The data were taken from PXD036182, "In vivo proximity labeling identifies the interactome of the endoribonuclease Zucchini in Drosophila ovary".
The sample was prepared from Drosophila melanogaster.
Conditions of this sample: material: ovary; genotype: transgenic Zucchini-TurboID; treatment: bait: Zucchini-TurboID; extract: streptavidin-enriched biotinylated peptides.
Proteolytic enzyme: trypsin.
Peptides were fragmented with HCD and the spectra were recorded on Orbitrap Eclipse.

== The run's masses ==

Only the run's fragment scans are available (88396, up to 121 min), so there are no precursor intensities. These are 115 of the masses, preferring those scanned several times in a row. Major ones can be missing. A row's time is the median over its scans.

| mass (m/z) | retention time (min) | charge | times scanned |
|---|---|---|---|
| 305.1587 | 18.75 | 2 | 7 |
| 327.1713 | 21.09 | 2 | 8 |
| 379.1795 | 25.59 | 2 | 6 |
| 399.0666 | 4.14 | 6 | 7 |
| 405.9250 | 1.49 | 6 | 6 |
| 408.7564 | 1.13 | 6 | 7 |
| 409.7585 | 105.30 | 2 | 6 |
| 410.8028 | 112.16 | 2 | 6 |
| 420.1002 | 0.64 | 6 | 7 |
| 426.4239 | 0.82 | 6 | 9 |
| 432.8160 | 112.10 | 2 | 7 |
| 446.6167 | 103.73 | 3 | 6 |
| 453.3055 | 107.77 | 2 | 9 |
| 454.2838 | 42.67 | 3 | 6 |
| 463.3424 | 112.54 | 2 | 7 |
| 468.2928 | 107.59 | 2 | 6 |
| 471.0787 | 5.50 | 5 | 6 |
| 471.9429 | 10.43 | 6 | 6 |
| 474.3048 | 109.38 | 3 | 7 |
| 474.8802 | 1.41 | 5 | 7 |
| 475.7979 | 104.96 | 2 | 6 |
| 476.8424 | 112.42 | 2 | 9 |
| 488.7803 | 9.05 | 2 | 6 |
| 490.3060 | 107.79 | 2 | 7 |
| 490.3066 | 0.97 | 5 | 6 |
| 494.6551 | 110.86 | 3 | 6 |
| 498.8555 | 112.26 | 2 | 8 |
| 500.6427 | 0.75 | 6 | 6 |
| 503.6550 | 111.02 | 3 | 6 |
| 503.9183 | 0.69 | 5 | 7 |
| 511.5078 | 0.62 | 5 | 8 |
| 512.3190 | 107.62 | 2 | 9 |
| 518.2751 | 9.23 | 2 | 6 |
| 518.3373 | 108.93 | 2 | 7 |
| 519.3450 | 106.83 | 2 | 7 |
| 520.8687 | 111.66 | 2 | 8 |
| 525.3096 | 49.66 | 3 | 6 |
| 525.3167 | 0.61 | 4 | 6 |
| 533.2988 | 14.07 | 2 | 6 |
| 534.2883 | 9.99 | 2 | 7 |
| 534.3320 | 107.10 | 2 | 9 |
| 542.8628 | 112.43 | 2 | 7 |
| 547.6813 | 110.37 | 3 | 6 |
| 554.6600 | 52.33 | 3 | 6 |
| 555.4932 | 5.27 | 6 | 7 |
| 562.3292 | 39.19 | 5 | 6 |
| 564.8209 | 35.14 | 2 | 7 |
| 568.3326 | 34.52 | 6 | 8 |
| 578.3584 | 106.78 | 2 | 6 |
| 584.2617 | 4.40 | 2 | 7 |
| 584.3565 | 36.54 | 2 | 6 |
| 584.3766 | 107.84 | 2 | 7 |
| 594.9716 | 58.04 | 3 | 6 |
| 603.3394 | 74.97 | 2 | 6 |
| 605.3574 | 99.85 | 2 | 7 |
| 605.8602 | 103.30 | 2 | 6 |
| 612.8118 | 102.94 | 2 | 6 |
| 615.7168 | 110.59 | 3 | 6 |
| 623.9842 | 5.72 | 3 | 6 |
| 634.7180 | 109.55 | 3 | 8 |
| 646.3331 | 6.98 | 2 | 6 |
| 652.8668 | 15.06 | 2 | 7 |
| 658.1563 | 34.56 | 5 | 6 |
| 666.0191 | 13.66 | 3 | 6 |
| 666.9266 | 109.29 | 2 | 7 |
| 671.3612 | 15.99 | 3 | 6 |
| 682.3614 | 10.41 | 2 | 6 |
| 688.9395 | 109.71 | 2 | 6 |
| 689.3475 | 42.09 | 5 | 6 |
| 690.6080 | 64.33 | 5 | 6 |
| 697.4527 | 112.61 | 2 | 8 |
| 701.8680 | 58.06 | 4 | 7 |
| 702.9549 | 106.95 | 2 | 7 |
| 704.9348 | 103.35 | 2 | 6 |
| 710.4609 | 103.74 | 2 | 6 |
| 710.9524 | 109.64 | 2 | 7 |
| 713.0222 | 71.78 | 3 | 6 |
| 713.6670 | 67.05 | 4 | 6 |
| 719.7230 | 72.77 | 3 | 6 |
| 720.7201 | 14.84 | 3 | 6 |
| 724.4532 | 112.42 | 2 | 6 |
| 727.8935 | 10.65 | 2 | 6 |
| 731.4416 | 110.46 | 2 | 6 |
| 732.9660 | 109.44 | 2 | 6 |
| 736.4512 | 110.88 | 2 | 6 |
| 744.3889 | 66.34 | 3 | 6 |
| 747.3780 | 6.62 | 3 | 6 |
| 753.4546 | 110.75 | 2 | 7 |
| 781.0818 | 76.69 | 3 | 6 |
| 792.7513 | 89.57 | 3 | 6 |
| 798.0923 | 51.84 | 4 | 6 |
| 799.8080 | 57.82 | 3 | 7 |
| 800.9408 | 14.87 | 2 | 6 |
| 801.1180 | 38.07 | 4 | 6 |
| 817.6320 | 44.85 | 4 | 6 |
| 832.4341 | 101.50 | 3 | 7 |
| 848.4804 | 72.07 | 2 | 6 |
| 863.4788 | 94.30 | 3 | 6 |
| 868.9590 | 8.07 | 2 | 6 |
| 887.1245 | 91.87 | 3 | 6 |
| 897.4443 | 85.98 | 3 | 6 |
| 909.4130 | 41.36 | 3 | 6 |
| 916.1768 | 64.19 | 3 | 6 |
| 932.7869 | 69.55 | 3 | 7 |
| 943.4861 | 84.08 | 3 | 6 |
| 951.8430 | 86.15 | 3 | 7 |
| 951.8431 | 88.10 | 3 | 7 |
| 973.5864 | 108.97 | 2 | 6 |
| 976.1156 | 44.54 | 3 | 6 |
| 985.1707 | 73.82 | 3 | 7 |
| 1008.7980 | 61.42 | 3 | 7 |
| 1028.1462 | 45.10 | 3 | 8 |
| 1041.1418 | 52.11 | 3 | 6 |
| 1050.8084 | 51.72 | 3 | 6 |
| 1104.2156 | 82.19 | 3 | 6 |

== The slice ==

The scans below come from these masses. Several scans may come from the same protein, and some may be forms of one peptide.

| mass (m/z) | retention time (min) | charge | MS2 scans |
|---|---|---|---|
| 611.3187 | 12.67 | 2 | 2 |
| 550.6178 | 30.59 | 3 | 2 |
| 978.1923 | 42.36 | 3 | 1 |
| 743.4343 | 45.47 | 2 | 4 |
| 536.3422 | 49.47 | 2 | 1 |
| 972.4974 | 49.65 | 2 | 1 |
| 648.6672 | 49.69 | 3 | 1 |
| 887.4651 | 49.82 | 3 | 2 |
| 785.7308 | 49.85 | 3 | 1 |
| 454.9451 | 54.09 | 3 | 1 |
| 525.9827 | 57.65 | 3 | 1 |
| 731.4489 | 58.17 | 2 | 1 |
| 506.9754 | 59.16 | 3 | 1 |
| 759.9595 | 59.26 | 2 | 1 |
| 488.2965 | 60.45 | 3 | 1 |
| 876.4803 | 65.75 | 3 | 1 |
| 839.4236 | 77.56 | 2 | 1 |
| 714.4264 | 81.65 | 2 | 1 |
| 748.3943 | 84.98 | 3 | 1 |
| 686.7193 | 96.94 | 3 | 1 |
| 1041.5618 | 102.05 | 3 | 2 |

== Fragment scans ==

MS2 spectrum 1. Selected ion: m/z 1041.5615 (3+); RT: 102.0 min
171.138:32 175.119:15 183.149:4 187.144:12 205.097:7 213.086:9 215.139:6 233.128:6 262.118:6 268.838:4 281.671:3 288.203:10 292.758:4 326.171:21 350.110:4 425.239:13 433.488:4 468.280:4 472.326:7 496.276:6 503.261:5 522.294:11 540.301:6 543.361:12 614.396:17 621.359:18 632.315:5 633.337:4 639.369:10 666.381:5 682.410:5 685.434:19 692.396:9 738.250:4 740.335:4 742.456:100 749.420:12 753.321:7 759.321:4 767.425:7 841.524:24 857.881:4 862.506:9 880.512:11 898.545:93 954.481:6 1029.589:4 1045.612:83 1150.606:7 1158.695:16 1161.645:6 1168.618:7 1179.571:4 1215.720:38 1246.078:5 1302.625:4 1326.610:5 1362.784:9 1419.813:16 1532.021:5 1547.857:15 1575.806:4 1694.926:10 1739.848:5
Interpretation: TLPDLVAGLSSNPYFGAGFGLFGVGAAAAILR 99%
Marked peaks: y1 = 175.119 | y2 = 288.203 | y4 = 472.326 | y5 = 543.361 | y6 = 614.396 | y7 = 685.434 | y8 = 742.456 | y9 = 841.524 | y10 = 898.545 | y11 = 1045.612 | y12 = 1158.695 | y13 = 1215.720 | y14 = 1362.784 | y15 = 1419.813 | y17 = 1547.857 | y18 = 1694.926 | b2 = 215.139 | b5 = 540.301 | b6 = 639.369 | b8 = 767.425 | b9 = 880.512 | b12 = 1168.618 | b15 = 1575.806 | b5-H2O = 522.294 | b6-H2O = 621.359 | b7-H2O = 692.396 | b8-H2O = 749.420 | b9-H2O = 862.506 | b12-H2O = 1150.606 | a2 = 187.144 | internal FG = 205.097 | internal PD = 213.086 | internal GFG = 262.118 | internal LPD = 326.171 | internal PDLV = 425.239 | internal PDLVA = 496.276

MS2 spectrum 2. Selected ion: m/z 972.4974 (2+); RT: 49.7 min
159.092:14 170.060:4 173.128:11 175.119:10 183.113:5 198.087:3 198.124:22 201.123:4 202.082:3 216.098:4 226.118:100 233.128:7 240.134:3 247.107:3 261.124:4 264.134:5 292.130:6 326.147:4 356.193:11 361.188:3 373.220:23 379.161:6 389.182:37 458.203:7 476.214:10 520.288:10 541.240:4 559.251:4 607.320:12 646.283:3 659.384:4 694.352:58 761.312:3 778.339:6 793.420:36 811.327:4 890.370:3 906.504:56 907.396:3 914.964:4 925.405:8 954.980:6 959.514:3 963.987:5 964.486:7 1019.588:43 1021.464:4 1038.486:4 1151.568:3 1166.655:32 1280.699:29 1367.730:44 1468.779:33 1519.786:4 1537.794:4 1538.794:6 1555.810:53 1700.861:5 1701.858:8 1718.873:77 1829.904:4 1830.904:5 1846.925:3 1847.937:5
Interpretation: PQYSTSNFILVSSFPTR 99%
Marked peaks: y1 = 175.119 | y3 = 373.220 | y4 = 520.288 | y5 = 607.320 | y6 = 694.352 | y7 = 793.420 | y8 = 906.504 | y9 = 1019.588 | y10 = 1166.655 | y11 = 1280.699 | y12 = 1367.730 | y13 = 1468.779 | y14 = 1555.810 | y15 = 1718.873 | y16 = 1846.925 | b2 = 226.118 | b3 = 389.182 | b4 = 476.214 | b7 = 778.339 | b8 = 925.405 | b9 = 1038.486 | b10 = 1151.568 | y3-NH3 = 356.193 | y14-H2O = 1537.794 | y14-NH3 = 1538.794 | y15-H2O = 1700.861 | y15-NH3 = 1701.858 | y16-NH3 = 1829.904 | y16-H2O(2+) = 914.964 | b4-H2O = 458.203 | b5-H2O = 559.251 | b6-H2O = 646.283 | b7-NH3 = 761.312 | b8-H2O = 907.396 | b9-NH3 = 1021.464 | a2 = 198.124 | a3 = 361.188 | precursor-NH3(2+) = 963.987 | internal SN = 202.082 | internal QY-CO = 264.134 | internal QY = 292.130 | internal QYS = 379.161 | precursor-NH3(2+) iso1 = 964.486 | y16-NH3 iso1 = 1830.904 | y16 iso1 = 1847.937

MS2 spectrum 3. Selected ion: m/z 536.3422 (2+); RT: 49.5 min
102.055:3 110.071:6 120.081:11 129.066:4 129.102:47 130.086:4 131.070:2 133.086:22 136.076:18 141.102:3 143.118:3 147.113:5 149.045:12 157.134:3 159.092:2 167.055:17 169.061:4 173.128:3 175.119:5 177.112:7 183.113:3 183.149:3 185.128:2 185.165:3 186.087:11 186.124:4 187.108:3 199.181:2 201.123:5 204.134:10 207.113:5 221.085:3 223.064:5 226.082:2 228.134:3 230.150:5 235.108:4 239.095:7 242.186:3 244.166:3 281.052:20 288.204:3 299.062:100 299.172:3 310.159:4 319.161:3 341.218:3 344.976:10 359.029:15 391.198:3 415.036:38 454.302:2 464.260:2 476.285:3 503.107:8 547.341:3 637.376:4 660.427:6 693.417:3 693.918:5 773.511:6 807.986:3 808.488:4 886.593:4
Interpretation: GQIIISLLSK 90%
Marked peaks: y1 = 147.113 | y5 = 547.341 | y6 = 660.427 | y7 = 773.511 | y8 = 886.593 | b2 = 186.087 | b3 = 299.172 | y1-H2O = 129.102 | y1-NH3 = 130.086 | b2-NH3 = 169.061

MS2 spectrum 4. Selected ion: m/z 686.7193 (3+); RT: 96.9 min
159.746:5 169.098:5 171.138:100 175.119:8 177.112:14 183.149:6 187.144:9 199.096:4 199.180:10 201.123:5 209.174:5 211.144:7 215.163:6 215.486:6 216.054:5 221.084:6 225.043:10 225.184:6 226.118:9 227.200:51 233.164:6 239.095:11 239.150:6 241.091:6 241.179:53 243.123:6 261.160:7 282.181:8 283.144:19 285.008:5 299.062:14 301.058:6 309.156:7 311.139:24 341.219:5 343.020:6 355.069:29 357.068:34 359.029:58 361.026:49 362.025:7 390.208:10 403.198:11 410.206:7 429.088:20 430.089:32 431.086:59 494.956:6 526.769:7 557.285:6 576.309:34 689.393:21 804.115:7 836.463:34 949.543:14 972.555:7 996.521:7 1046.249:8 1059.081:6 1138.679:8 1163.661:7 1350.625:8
Interpretation: YFVLFPQTLLFLSVSQR 99%
Marked peaks: y1 = 175.119 | y3 = 390.208 | y5 = 576.309 | y6 = 689.393 | y7 = 836.463 | y8 = 949.543 | b2 = 311.139 | b3 = 410.206 | b8 = 996.521 | a2 = 283.144

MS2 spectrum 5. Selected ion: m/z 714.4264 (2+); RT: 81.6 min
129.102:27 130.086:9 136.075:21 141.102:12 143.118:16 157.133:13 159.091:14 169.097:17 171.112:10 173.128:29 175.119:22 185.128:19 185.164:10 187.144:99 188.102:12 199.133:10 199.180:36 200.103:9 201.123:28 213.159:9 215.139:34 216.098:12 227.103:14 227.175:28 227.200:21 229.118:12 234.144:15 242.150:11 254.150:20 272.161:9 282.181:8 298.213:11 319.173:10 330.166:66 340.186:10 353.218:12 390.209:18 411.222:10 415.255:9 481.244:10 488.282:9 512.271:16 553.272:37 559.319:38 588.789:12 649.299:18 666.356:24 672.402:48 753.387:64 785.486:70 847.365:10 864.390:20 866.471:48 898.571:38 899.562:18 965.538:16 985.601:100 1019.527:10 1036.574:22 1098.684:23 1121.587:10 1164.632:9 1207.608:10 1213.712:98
Interpretation: TIDISILIAEAIR 99%
Marked peaks: y1 = 175.119 | y4 = 488.282 | y5 = 559.319 | y6 = 672.402 | y7 = 785.486 | y8 = 898.571 | y9 = 985.601 | y10 = 1098.684 | y11 = 1213.712 | b2 = 215.139 | b3 = 330.166 | b5-H2O = 512.271 | a2 = 187.144 | internal IA-CO = 157.133 | internal IS-CO = 173.128 | internal IA = 185.128 | internal IL-CO = 199.180 | internal IS = 201.123 | internal IL = 227.175 | internal ID = 229.118 | internal LIA = 298.213

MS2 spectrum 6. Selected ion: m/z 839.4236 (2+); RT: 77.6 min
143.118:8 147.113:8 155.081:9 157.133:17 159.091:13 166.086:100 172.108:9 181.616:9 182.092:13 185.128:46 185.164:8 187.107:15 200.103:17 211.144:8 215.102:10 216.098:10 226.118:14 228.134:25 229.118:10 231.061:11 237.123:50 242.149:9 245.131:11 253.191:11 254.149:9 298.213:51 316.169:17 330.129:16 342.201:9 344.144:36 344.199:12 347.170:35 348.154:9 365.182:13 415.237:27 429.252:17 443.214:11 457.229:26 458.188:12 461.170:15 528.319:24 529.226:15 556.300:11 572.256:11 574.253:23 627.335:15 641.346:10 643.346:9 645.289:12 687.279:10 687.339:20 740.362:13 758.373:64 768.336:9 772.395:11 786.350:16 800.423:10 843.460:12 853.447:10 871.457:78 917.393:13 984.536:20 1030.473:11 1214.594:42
Interpretation: IAIMVDDLIDDVQAF 99%
Marked peaks: y1 = 166.086 | y2 = 237.123 | y3 = 365.182 | b2 = 185.128 | b3 = 298.213 | b4 = 429.252 | b5 = 528.319 | b6 = 643.346 | b7 = 758.373 | b8 = 871.457 | b9 = 984.536 | b11 = 1214.594 | y3-H2O = 347.170 | y3-NH3 = 348.154 | b7-H2O = 740.362 | b8-H2O = 853.447 | a2 = 157.133 | a8 = 843.460 | internal QA-CO = 172.108 | internal VD-CO = 187.107 | internal QA = 200.103 | internal VD = 215.102 | internal VQ = 228.134 | internal DL = 229.118 | internal DD = 231.061 | internal IM = 245.131 | internal AIM = 316.169 | internal VDD = 330.129 | internal DLI = 342.201 | internal DDL = 344.144 | internal IMV = 344.199 | internal AIMV = 415.237 | internal VDDL = 443.214 | internal DDLI = 457.229 | internal DDVQ = 458.188 | internal MVDD = 461.170

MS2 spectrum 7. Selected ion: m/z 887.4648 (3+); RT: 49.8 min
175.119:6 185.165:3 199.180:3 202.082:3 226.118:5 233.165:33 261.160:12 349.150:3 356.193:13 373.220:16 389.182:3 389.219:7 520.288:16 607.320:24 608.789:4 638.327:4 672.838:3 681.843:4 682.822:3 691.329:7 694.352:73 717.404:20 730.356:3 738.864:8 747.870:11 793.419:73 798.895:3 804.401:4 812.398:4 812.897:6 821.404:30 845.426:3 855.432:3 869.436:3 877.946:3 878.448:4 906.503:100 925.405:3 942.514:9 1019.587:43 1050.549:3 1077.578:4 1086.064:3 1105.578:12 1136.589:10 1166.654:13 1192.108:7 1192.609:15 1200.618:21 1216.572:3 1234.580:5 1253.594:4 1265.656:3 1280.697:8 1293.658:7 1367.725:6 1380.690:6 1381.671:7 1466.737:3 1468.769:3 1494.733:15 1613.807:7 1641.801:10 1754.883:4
Relative to scan 2, the neutral mass is about 716.39 Da heavier. The peaks in common include that scan's y6, y7, y8, y9, y10, y11, y12 and y13. Moved by the same mass: scan 2's b2 to 942.514 (b8 here), b3 to 1105.578 (b9 here), b4 to 1192.609 (b10 here), b7 to 1494.733 (b13 here), b8 to 1641.801 (b14 here).
Interpretation: FIQTARPQYSTSNFILVSSFPTR 99%
Marked peaks: y1 = 175.119 | y3 = 373.220 | y4 = 520.288 | y5 = 607.320 | y6 = 694.352 | y7 = 793.419 | y8 = 906.503 | y9 = 1019.587 | y10 = 1166.654 | y11 = 1280.697 | y12 = 1367.725 | y13 = 1468.769 | y18(2+) = 1050.549 | y19(2+) = 1086.064 | y20(2+) = 1136.589 | y21(2+) = 1200.618 | b2 = 261.160 | b3 = 389.219 | b6 = 717.404 | b8 = 942.514 | b9 = 1105.578 | b10 = 1192.609 | b11 = 1293.658 | b12 = 1380.690 | b13 = 1494.733 | b13(2+) = 747.870 | b14 = 1641.801 | b14(2+) = 821.404 | b15 = 1754.883 | b15(2+) = 877.946 | y3-NH3 = 356.193 | y21-NH3(2+) = 1192.108 | b11-H2O(2+) = 638.327 | b12-H2O(2+) = 681.843 | b13-H2O(2+) = 738.864 | b14-H2O(2+) = 812.398 | b14-NH3(2+) = 812.897 | b15-NH3(2+) = 869.436 | a2 = 233.165 | a9 = 1077.578 | a11 = 1265.656 | a13 = 1466.737 | a14 = 1613.807 | internal SN = 202.082 | internal PQ = 226.118 | internal SNF = 349.150 | internal PQY = 389.182 | b15(2+) iso1 = 878.448

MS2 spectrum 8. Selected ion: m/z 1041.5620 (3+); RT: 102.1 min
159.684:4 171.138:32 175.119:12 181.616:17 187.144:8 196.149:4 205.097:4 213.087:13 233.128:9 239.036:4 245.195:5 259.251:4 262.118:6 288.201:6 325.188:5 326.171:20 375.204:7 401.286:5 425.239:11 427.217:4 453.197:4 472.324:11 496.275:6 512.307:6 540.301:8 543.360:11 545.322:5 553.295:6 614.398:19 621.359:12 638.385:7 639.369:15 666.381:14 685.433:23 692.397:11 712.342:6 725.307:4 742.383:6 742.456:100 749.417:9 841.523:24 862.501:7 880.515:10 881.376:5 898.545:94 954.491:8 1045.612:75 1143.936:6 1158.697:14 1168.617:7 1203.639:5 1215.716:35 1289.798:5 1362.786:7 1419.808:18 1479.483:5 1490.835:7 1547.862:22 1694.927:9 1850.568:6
The same precursor as scan 1 and at about the same time. Shared peaks include that scan's y10, y11, y12, y13, y14, y15, y17 and y18.
Interpretation: TLPDLVAGLSSNPYFGAGFGLFGVGAAAAILR 99%
Marked peaks: y1 = 175.119 | y2 = 288.201 | y3 = 401.286 | y4 = 472.324 | y5 = 543.360 | y6 = 614.398 | y7 = 685.433 | y8 = 742.456 | y9 = 841.523 | y10 = 898.545 | y11 = 1045.612 | y12 = 1158.697 | y13 = 1215.716 | y14 = 1362.786 | y15 = 1419.808 | y16 = 1490.835 | y17 = 1547.862 | y18 = 1694.927 | b4 = 427.217 | b5 = 540.301 | b6 = 639.369 | b9 = 880.515 | b12 = 1168.617 | b6-H2O = 621.359 | b7-H2O = 692.397 | b8-H2O = 749.417 | b9-H2O = 862.501 | a2 = 187.144 | a5 = 512.307 | internal FG = 205.097 | internal PD = 213.087 | internal GFG = 262.118 | internal LPD = 326.171 | internal GFGL = 375.204 | internal PDLV = 425.239 | internal PDLVA = 496.275 | internal PDLVAG = 553.295

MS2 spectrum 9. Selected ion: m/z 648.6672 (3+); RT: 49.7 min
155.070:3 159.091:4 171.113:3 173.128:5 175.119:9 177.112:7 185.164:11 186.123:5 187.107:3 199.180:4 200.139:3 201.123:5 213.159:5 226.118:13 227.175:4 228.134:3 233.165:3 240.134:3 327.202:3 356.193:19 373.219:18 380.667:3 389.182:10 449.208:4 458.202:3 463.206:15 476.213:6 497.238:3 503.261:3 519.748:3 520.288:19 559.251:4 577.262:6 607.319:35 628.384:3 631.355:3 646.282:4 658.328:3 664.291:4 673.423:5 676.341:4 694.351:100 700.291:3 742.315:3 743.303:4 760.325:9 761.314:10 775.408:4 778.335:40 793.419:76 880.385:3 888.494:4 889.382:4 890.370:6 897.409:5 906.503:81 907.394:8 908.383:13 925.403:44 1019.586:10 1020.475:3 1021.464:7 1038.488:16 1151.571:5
The same neutral mass as scan 2, in a different charge state and at about the same time. Recurring here: scan 2's y1, y3, y4, y5, y6, y7, y8 and y9.
Interpretation: PQYSTSNFILVSSFPTR 99%
Marked peaks: y1 = 175.119 | y3 = 373.219 | y4 = 520.288 | y5 = 607.319 | y6 = 694.351 | y7 = 793.419 | y8 = 906.503 | y9 = 1019.586 | b2 = 226.118 | b3 = 389.182 | b4 = 476.213 | b5 = 577.262 | b6 = 664.291 | b7 = 778.335 | b8 = 925.403 | b9 = 1038.488 | b10 = 1151.571 | y3-NH3 = 356.193 | y4-NH3 = 503.261 | y6-H2O = 676.341 | y7-H2O = 775.408 | y8-H2O = 888.494 | b4-H2O = 458.202 | b5-H2O = 559.251 | b6-H2O = 646.282 | b7-H2O = 760.325 | b7-NH3 = 761.314 | b8-H2O = 907.394 | b8-NH3 = 908.383 | b9-H2O = 1020.475 | b9-NH3 = 1021.464 | a8 = 897.409 | internal LV-CO = 185.164 | internal VS = 187.107 | internal IL-CO = 199.180 | internal LV = 213.159 | internal IL = 227.175

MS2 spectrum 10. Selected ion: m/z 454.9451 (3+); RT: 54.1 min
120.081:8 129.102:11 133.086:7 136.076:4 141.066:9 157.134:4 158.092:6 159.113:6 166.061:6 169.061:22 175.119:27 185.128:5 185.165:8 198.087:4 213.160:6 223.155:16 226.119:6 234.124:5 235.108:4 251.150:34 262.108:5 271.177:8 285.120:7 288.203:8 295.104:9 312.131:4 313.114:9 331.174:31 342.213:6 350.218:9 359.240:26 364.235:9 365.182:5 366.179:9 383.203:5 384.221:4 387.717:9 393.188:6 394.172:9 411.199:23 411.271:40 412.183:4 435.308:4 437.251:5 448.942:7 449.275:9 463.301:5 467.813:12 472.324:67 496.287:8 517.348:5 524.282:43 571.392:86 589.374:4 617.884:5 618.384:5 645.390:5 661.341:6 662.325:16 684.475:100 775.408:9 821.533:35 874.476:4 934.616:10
Interpretation: QGGSVLHLVLALR 99%
Marked peaks: y1 = 175.119 | y2 = 288.203 | y3 = 359.240 | y4 = 472.324 | y5 = 571.392 | y6 = 684.475 | y7 = 821.533 | y7(2+) = 411.271 | y8 = 934.616 | y8(2+) = 467.813 | y9(2+) = 517.348 | y11(2+) = 589.374 | y12(2+) = 617.884 | y2-NH3 = 271.177 | y3-NH3 = 342.213 | b2-NH3 = 169.061 | b4-H2O = 312.131 | b4-NH3 = 313.114 | b5-H2O = 411.199 | b5-NH3 = 412.183 | b6-H2O = 524.282 | b7-H2O = 661.341 | b7-NH3 = 662.325 | b7-H2O(2+) = 331.174 | b8-NH3 = 775.408 | b8-H2O(2+) = 387.717 | b9-NH3 = 874.476 | b9-H2O(2+) = 437.251 | a2 = 158.092 | precursor-H2O(3+) = 448.942 | internal LA-CO = 157.134 | internal LA = 185.128 | internal VL-CO = 185.165 | internal VL = 213.160 | internal LH-CO = 223.155 | internal LH = 251.150 | internal VLH = 350.218 | internal LHL = 364.235 | internal VLHL = 463.301 | precursor-H2O(3+) iso1 = 449.275 | y12(2+) iso1 = 618.384

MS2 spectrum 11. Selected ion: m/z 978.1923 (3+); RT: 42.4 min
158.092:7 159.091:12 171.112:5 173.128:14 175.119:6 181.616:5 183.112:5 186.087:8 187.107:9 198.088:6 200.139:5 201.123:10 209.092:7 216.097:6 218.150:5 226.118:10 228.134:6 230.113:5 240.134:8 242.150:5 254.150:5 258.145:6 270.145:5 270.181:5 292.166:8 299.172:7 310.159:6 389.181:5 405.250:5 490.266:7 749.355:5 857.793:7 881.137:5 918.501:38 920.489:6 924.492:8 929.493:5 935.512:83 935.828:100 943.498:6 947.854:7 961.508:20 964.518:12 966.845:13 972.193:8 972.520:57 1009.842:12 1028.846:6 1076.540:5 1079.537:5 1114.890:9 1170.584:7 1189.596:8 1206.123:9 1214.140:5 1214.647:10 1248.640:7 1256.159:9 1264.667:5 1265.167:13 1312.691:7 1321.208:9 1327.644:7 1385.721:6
Interpretation: no peptide assigned

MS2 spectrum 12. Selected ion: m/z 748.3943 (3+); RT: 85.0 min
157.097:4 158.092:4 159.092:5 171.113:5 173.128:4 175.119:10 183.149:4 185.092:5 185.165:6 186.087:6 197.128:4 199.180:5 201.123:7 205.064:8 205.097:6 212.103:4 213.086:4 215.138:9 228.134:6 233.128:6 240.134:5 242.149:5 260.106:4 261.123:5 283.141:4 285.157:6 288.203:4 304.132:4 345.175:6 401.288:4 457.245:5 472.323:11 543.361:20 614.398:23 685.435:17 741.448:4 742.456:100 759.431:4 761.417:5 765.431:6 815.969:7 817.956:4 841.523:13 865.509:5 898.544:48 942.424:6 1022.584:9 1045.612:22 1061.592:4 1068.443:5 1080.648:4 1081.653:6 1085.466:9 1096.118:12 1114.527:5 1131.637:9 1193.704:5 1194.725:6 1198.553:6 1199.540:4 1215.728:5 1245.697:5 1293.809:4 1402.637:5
Relative to scan 1, the neutral mass is about 879.50 Da lighter. Shared peaks include that scan's y5, y6, y7, y8, y9, y10, y11 and y13.
Interpretation: SSNPYFGAGFGLFGVGAAAAILR 99%
Marked peaks: y1 = 175.119 | y2 = 288.203 | y3 = 401.288 | y4 = 472.323 | y5 = 543.361 | y6 = 614.398 | y7 = 685.435 | y8 = 742.456 | y9 = 841.523 | y10 = 898.544 | y11 = 1045.612 | y13 = 1215.728 | b11 = 1085.466 | b12 = 1198.553 | b14 = 1402.637 | y1-NH3 = 158.092 | b11-NH3 = 1068.443 | internal GV = 157.097 | internal GL = 171.113 | internal GAG = 186.087 | internal FG = 205.097 | internal NP = 212.103 | internal VGA = 228.134 | internal PY-CO = 233.128 | internal PY = 261.123 | internal GVGA = 285.157

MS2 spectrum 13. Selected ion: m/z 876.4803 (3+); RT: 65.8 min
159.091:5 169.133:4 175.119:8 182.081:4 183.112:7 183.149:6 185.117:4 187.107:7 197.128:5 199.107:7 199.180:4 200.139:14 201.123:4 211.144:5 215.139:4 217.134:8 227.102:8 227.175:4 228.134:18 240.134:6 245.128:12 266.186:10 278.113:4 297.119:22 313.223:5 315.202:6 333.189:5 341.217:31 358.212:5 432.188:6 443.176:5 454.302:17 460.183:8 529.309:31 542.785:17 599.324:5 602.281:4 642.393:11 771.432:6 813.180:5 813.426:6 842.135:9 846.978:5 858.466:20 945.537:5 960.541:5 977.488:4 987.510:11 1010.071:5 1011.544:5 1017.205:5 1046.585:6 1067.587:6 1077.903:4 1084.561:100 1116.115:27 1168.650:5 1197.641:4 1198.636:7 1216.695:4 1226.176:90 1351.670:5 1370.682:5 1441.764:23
Interpretation: NLLIIGTTGTTTPFLPESELPVSAR 99%
Marked peaks: y1 = 175.119 | y3 = 333.189 | y5 = 529.309 | y6 = 642.393 | y7 = 771.432 | y8 = 858.466 | y9 = 987.510 | y10 = 1084.561 | y10(2+) = 542.785 | y11 = 1197.641 | y11(2+) = 599.324 | y13 = 1441.764 | b2 = 228.134 | b3 = 341.217 | b4 = 454.302 | y15-H2O(2+) = 813.426 | b12-H2O = 1168.650 | a2 = 200.139 | a3 = 313.223 | internal PV-CO = 169.133 | internal LP-CO = 183.149 | internal VS = 187.107 | internal PV = 197.128 | internal TP = 199.107 | internal LL-CO = 199.180 | internal LP = 211.144 | internal PF-CO = 217.134 | internal PE = 227.102 | internal LL = 227.175 | internal PF = 245.128 | internal PFL = 358.212 | internal PESE = 443.176

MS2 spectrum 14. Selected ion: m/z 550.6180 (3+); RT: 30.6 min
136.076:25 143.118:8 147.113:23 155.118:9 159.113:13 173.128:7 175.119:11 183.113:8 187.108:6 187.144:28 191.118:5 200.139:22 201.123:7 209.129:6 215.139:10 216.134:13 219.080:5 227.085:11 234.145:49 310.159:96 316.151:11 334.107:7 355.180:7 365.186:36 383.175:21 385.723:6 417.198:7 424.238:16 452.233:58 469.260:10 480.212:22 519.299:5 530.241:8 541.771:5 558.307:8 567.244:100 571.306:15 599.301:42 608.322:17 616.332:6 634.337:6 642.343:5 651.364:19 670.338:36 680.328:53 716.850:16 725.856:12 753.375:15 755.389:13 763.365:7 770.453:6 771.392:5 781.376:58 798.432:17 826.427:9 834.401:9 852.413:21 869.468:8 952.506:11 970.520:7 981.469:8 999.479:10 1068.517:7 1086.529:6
Interpretation: AKPK[+226.0776]FATLSDMSK 90%
Marked peaks: y1 = 147.113 | y2 = 234.145 | y3 = 365.186 | y4 = 480.212 | y5 = 567.244 | y6 = 680.328 | y7 = 781.376 | y8 = 852.413 | y9 = 999.479 | y11(2+) = 725.856 | b2 = 200.139 | b4 = 651.364 | b5 = 798.432 | b6 = 869.468 | b7 = 970.520 | y2-H2O = 216.134 | y7-H2O = 763.365 | y8-H2O = 834.401 | y9-H2O = 981.469 | y11-H2O(2+) = 716.850 | b2-NH3 = 183.113 | b4-NH3 = 634.337 | b7-H2O = 952.506 | internal LS-CO = 173.128 | internal TL-CO = 187.144 | internal LS = 201.123 | internal TL = 215.139 | internal MS = 219.080 | internal LSD = 316.151 | internal SDM = 334.107 | internal TLSD = 417.198 | internal PK[+226.0776]-CO = 424.238 | internal PK[+226.0776] = 452.233 | internal PK[+226.0776]F = 599.301 | internal PK[+226.0776]FA = 670.338 | internal PK[+226.0776]FAT = 771.392

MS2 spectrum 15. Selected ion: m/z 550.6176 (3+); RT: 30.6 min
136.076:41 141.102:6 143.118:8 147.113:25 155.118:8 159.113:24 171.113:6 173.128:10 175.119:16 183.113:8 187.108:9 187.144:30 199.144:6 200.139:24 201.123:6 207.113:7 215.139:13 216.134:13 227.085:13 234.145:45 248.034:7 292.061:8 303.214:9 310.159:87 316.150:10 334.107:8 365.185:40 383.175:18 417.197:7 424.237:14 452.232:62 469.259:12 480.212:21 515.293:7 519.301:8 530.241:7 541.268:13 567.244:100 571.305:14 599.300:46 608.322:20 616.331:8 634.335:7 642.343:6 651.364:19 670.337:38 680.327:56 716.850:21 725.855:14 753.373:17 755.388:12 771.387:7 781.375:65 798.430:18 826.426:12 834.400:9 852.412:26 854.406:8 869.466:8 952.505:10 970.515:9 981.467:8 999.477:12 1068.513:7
Same precursor as scan 14 and at about the same time. Recurring here: that scan's y3, y4, y5, y6, y7, y8, y9 and y11(2+).
Interpretation: AKPK[+226.0776]FATLSDMSK 90%
Marked peaks: y1 = 147.113 | y2 = 234.145 | y3 = 365.185 | y4 = 480.212 | y5 = 567.244 | y6 = 680.327 | y7 = 781.375 | y8 = 852.412 | y9 = 999.477 | y11(2+) = 725.855 | b2 = 200.139 | b4 = 651.364 | b5 = 798.430 | b6 = 869.466 | b7 = 970.515 | y2-H2O = 216.134 | y8-H2O = 834.400 | y9-H2O = 981.467 | y11-H2O(2+) = 716.850 | b2-NH3 = 183.113 | b4-NH3 = 634.335 | b7-H2O = 952.505 | internal LS-CO = 173.128 | internal TL-CO = 187.144 | internal LS = 201.123 | internal TL = 215.139 | internal LSD = 316.150 | internal SDM = 334.107 | internal TLSD = 417.197 | internal PK[+226.0776]-CO = 424.237 | internal PK[+226.0776] = 452.232 | internal PK[+226.0776]F = 599.300 | internal PK[+226.0776]FA = 670.337 | internal PK[+226.0776]FAT = 771.387

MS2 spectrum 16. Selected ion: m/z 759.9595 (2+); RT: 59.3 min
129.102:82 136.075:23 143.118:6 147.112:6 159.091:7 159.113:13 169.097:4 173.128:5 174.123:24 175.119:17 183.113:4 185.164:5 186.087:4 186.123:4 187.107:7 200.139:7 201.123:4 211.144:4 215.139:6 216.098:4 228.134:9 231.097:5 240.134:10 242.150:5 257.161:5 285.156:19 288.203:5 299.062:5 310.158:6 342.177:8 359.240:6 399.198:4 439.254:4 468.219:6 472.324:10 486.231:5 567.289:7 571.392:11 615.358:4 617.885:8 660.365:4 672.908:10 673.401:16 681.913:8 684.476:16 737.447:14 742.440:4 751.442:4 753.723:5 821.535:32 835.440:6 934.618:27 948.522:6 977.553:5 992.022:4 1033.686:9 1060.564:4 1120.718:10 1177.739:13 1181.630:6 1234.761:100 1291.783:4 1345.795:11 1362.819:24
Against scan 10, the neutral mass is about 156.09 Da heavier. Shared peaks include that scan's y2, y3, y4, y5, y6, y7, y8 and y12(2+).
Interpretation: [+57.0215]-VQGGSVLHLVLALR 85%
Marked peaks: y1 = 175.119 | y2 = 288.203 | y3 = 359.240 | y4 = 472.324 | y5 = 571.392 | y6 = 684.476 | y7 = 821.535 | y8 = 934.618 | y9 = 1033.686 | y10 = 1120.718 | y11 = 1177.739 | y12 = 1234.761 | y12(2+) = 617.885 | y13 = 1362.819 | y13(2+) = 681.913 | b2 = 285.156 | b3 = 342.177 | b4 = 399.198 | b5 = 486.231 | b8 = 835.440 | b9 = 948.522 | b13(2+) = 672.908 | y13-NH3 = 1345.795 | y13-NH3(2+) = 673.401 | b5-H2O = 468.219 | b6-H2O = 567.289 | a1 = 129.102 | a2 = 257.161 | precursor-NH3(2+) = 751.442 | internal SV-CO = 159.113 | internal SV-H2O = 169.097 | internal QG = 186.087 | internal SV = 187.107

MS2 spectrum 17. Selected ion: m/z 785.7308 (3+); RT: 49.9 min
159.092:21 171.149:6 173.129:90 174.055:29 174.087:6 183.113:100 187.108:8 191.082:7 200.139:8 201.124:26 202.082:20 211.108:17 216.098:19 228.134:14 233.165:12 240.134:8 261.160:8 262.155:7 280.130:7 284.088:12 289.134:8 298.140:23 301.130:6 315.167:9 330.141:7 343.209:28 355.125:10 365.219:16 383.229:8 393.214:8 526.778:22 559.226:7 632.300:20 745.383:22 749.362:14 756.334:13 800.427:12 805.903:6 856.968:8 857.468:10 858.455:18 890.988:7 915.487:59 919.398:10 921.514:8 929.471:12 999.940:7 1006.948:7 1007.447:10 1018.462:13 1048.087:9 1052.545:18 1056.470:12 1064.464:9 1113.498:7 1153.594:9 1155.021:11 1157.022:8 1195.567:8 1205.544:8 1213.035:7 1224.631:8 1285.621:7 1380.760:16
Interpretation: EN[-17.0265]GAC[+57.0215]KIYVLATHGLLSSDAPR 70%
Marked peaks: y3 = 343.209 | y6 = 632.300 | y7 = 745.383 | y9 = 915.487 | y10 = 1052.545 | y10(2+) = 526.778 | y11 = 1153.594 | y12 = 1224.631 | y15(2+) = 800.427 | y16(2+) = 856.968 | b3 = 284.088 | b4 = 355.125 | b7 = 756.334 | b8 = 919.398 | b9 = 1018.462 | b14(2+) = 749.362 | b15(2+) = 805.903 | b12-H2O = 1285.621 | y16(2+) iso1 = 857.468

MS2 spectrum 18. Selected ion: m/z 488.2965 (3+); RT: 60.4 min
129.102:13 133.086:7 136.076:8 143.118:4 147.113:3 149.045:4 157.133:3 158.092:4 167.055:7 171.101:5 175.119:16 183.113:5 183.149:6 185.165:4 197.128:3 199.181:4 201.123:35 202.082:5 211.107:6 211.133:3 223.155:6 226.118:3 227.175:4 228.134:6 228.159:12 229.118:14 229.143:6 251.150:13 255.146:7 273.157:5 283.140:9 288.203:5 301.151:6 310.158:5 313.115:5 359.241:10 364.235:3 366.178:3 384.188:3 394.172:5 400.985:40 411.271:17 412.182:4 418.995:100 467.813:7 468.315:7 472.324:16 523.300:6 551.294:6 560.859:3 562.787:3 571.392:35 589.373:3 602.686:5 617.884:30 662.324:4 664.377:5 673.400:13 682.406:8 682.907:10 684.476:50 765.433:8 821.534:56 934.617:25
Relative to scan 16, the neutral mass is about 56.04 Da lighter. Shared peaks include that scan's y2, y3, y4, y5, y6, y7, y8 and y12(2+). Shifted by that mass: that scan's b2 to 229.118.
Interpretation: VQ[+0.9840]GGSVLHLVLALR 99%
Marked peaks: y1 = 175.119 | y2 = 288.203 | y3 = 359.241 | y4 = 472.324 | y5 = 571.392 | y6 = 684.476 | y7 = 821.534 | y7(2+) = 411.271 | y8 = 934.617 | y8(2+) = 467.813 | y10(2+) = 560.859 | y11(2+) = 589.373 | y12(2+) = 617.884 | y13(2+) = 682.406 | b2 = 229.118 | y1-NH3 = 158.092 | y13-H2O(2+) = 673.400 | b2-H2O = 211.107 | b5-H2O = 412.182 | a2 = 201.123 | internal GGS = 202.082 | internal LH-CO = 223.155 | internal LH = 251.150 | internal GGSV = 301.151 | internal LHL = 364.235 | y8(2+) iso1 = 468.315 | y13(2+) iso1 = 682.907

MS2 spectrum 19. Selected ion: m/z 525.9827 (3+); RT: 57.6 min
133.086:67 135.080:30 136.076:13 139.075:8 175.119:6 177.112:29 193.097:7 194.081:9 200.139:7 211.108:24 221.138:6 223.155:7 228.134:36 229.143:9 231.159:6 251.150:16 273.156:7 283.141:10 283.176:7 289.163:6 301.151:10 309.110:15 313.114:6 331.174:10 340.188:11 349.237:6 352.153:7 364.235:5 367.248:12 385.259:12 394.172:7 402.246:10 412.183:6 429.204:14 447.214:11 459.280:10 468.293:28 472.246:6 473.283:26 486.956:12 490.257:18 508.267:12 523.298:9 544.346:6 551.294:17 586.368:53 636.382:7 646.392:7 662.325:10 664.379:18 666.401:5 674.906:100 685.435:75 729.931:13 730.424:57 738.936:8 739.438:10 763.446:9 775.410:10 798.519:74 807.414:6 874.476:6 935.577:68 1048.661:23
Interpretation: VQGGSVLHLVLALRGG 99%
Marked peaks: y3 = 289.163 | y4 = 402.246 | y5 = 473.283 | y6 = 586.368 | y7 = 685.435 | y8 = 798.519 | y9 = 935.577 | y9(2+) = 468.293 | y10 = 1048.661 | y13(2+) = 646.392 | y14(2+) = 674.906 | y15(2+) = 738.936 | b2 = 228.134 | b5 = 429.204 | y15-H2O(2+) = 729.931 | y15-NH3(2+) = 730.424 | b2-NH3 = 211.108 | b5-NH3 = 412.183 | b9-NH3 = 874.476 | a2 = 200.139 | internal LH-CO = 223.155 | internal LH = 251.150 | internal GGSV = 301.151 | internal LHL = 364.235 | y15(2+) iso1 = 739.438

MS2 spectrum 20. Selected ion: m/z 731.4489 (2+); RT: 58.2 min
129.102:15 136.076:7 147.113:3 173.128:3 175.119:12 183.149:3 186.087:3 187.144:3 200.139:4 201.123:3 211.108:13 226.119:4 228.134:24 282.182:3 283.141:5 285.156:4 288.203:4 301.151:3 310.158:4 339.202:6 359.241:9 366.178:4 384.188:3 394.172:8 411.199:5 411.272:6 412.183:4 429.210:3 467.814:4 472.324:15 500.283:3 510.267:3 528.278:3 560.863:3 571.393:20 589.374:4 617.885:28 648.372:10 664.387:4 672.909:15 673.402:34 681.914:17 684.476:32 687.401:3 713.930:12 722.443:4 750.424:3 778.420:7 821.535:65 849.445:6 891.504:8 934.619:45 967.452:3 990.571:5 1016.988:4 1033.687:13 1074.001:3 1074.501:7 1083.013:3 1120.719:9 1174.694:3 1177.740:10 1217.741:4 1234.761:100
Against scan 16, this peptide measures about 57.02 Da lighter. The peaks in common include that scan's y7, y8, y9, y10, y11, y12, y12(2+) and y13(2+). Moved by the same mass: that scan's b2 to 228.134, b3 to 285.156, b5 to 429.210, b8 to 778.420, b9 to 891.504.
Interpretation: VQGGSVLHLVLALR 99%
Marked peaks: y1 = 175.119 | y2 = 288.203 | y3 = 359.241 | y4 = 472.324 | y5 = 571.393 | y6 = 684.476 | y7 = 821.535 | y7(2+) = 411.272 | y8 = 934.619 | y8(2+) = 467.814 | y9 = 1033.687 | y10 = 1120.719 | y10(2+) = 560.863 | y11 = 1177.740 | y11(2+) = 589.374 | y12 = 1234.761 | y12(2+) = 617.885 | y13(2+) = 681.914 | b2 = 228.134 | b3 = 285.156 | b5 = 429.210 | b6 = 528.278 | b8 = 778.420 | b9 = 891.504 | b10 = 990.571 | b12 = 1174.694 | y12-NH3 = 1217.741 | y13-H2O(2+) = 672.909 | y13-NH3(2+) = 673.402 | b2-NH3 = 211.108 | b5-H2O = 411.199 | b5-NH3 = 412.183 | b6-H2O = 510.267 | a2 = 200.139 | a6 = 500.283 | a8 = 750.424 | precursor-H2O(2+) = 722.443 | internal QG = 186.087 | internal GGSV = 301.151

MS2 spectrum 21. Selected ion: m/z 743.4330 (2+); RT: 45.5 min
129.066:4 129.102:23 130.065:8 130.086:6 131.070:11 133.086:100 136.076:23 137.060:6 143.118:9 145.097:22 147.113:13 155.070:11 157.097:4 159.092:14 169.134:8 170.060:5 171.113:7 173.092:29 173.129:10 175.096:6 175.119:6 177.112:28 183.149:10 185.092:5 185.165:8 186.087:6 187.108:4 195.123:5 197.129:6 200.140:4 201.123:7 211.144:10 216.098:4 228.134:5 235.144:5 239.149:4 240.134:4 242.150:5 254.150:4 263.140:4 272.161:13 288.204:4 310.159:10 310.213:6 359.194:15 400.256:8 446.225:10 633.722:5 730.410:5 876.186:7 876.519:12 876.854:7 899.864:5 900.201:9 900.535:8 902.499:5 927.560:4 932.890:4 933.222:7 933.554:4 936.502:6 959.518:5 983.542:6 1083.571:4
Interpretation: no confident match

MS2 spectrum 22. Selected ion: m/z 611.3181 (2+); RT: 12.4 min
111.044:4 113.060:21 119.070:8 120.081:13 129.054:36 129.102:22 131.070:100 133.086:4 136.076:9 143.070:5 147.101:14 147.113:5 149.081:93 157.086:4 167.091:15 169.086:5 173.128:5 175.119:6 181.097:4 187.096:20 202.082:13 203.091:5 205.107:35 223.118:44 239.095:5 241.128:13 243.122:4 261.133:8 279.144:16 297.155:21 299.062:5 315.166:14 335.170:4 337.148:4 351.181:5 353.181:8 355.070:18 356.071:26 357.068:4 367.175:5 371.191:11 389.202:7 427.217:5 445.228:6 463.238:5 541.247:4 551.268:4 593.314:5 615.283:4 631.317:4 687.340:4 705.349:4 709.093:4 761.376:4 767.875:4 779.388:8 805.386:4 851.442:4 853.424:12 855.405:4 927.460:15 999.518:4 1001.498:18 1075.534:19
Interpretation: none found

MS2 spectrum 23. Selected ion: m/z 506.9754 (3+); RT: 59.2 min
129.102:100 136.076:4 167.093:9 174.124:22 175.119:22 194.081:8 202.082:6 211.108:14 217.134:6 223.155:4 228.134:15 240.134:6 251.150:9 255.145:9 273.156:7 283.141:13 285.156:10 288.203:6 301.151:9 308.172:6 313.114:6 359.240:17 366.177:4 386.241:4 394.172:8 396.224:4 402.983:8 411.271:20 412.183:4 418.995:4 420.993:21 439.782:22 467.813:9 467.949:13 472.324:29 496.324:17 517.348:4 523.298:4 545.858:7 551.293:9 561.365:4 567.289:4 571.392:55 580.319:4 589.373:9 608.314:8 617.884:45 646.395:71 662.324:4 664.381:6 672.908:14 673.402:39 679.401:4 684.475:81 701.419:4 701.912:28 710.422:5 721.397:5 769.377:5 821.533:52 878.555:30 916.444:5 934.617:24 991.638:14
The same neutral mass as scan 16, in a different charge state and at about the same time. A modification may sit on another residue here, which would move the fragments between the two sites. Recurring here: that scan's b13(2+), y1, y2, y3, y4, y5 and y6.
Interpretation: VQGGSVLH[+57.0215]LVLALR 60%
Marked peaks: y1 = 175.119 | y2 = 288.203 | y3 = 359.240 | y4 = 472.324 | y5 = 571.392 | y6 = 684.475 | y7 = 878.555 | y7(2+) = 439.782 | y8 = 991.638 | y8(2+) = 496.324 | y9(2+) = 545.858 | y10(2+) = 589.373 | y11(2+) = 617.884 | y12(2+) = 646.395 | y13(2+) = 710.422 | b2 = 228.134 | b3 = 285.156 | b13(2+) = 672.908 | y13-H2O(2+) = 701.419 | y13-NH3(2+) = 701.912 | b2-NH3 = 211.108 | b5-NH3 = 412.183 | internal GGS = 202.082 | internal GGSV = 301.151 | internal LH[+57.0215] = 308.172

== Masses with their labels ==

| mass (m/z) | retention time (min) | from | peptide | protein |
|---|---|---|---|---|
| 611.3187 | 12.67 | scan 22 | unknown | - |
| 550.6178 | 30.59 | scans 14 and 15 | AKPK[+226.0776]FATLSDMSK | p47 |
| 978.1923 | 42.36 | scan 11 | unknown | - |
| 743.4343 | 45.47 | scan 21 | unknown | - |
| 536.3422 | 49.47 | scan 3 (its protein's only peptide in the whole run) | GQIIISLLSK | Smurf (rests on one peptide) |
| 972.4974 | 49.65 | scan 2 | PQYSTSNFILVSSFPTR | p47 |
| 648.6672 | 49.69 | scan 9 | PQYSTSNFILVSSFPTR | p47 |
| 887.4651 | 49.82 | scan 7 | FIQTARPQYSTSNFILVSSFPTR | p47 |
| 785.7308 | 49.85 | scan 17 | EN[-17.0265]GAC[+57.0215]KIYVLATHGLLSSDAPR (uncertain) | GH23275p (Q9VA53), if the peptide is right |
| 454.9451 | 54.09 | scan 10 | QGGSVLHLVLALR | Nedd8 |
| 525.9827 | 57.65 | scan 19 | VQGGSVLHLVLALRGG | Nedd8 |
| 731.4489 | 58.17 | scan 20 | VQGGSVLHLVLALR | Nedd8 |
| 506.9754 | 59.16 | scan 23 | VQGGSVLH[+57.0215]LVLALR (uncertain) | Nedd8, if the peptide is right |
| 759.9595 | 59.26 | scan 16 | [+57.0215]-VQGGSVLHLVLALR | Nedd8 |
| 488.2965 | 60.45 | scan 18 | VQ[+0.9840]GGSVLHLVLALR | Nedd8 |
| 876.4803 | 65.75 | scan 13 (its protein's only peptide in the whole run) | NLLIIGTTGTTTPFLPESELPVSAR | rngo (rests on one peptide) |
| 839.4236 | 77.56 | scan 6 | IAIMVDDLIDDVQAF | GH23275p (Q9VA53) |
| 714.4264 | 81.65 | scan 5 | TIDISILIAEAIR | GH23275p (Q9VA53) |
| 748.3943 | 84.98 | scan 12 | SSNPYFGAGFGLFGVGAAAAILR | Mitochondrial chaperone BCS1 (Q1EHJ2) |
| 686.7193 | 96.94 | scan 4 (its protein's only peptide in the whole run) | YFVLFPQTLLFLSVSQR | RtGEF (rests on one peptide) |
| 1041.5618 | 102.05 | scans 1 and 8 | TLPDLVAGLSSNPYFGAGFGLFGVGAAAAILR | Mitochondrial chaperone BCS1 (Q1EHJ2) |

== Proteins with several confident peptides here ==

- Scans 1, 8 and 12: 2 peptides of Mitochondrial chaperone BCS1 (CG4908, Q1EHJ2). These scans cover residues 2-33 of its 437 residues.
- Scans 2, 7, 9, 14 and 15: 3 peptides of GH01724p (p47, Q7K3Z3). These scans cover residues 103-115 and 361-383 of its 407 residues.
- Scans 5 and 6: 2 peptides of GH23275p (Dmel\CG2246, Q9VA53). These scans cover residues 301-315 and 375-387 of its 406 residues. Scan 17 may belong here too.
- Scans 10, 16, 18, 19 and 20: 3 peptides of Ubiquitin-like protein NEDD8 (Nedd8, Q9VJ33). These scans cover residues 61-76 of its 84 residues. Scan 23 may belong here too.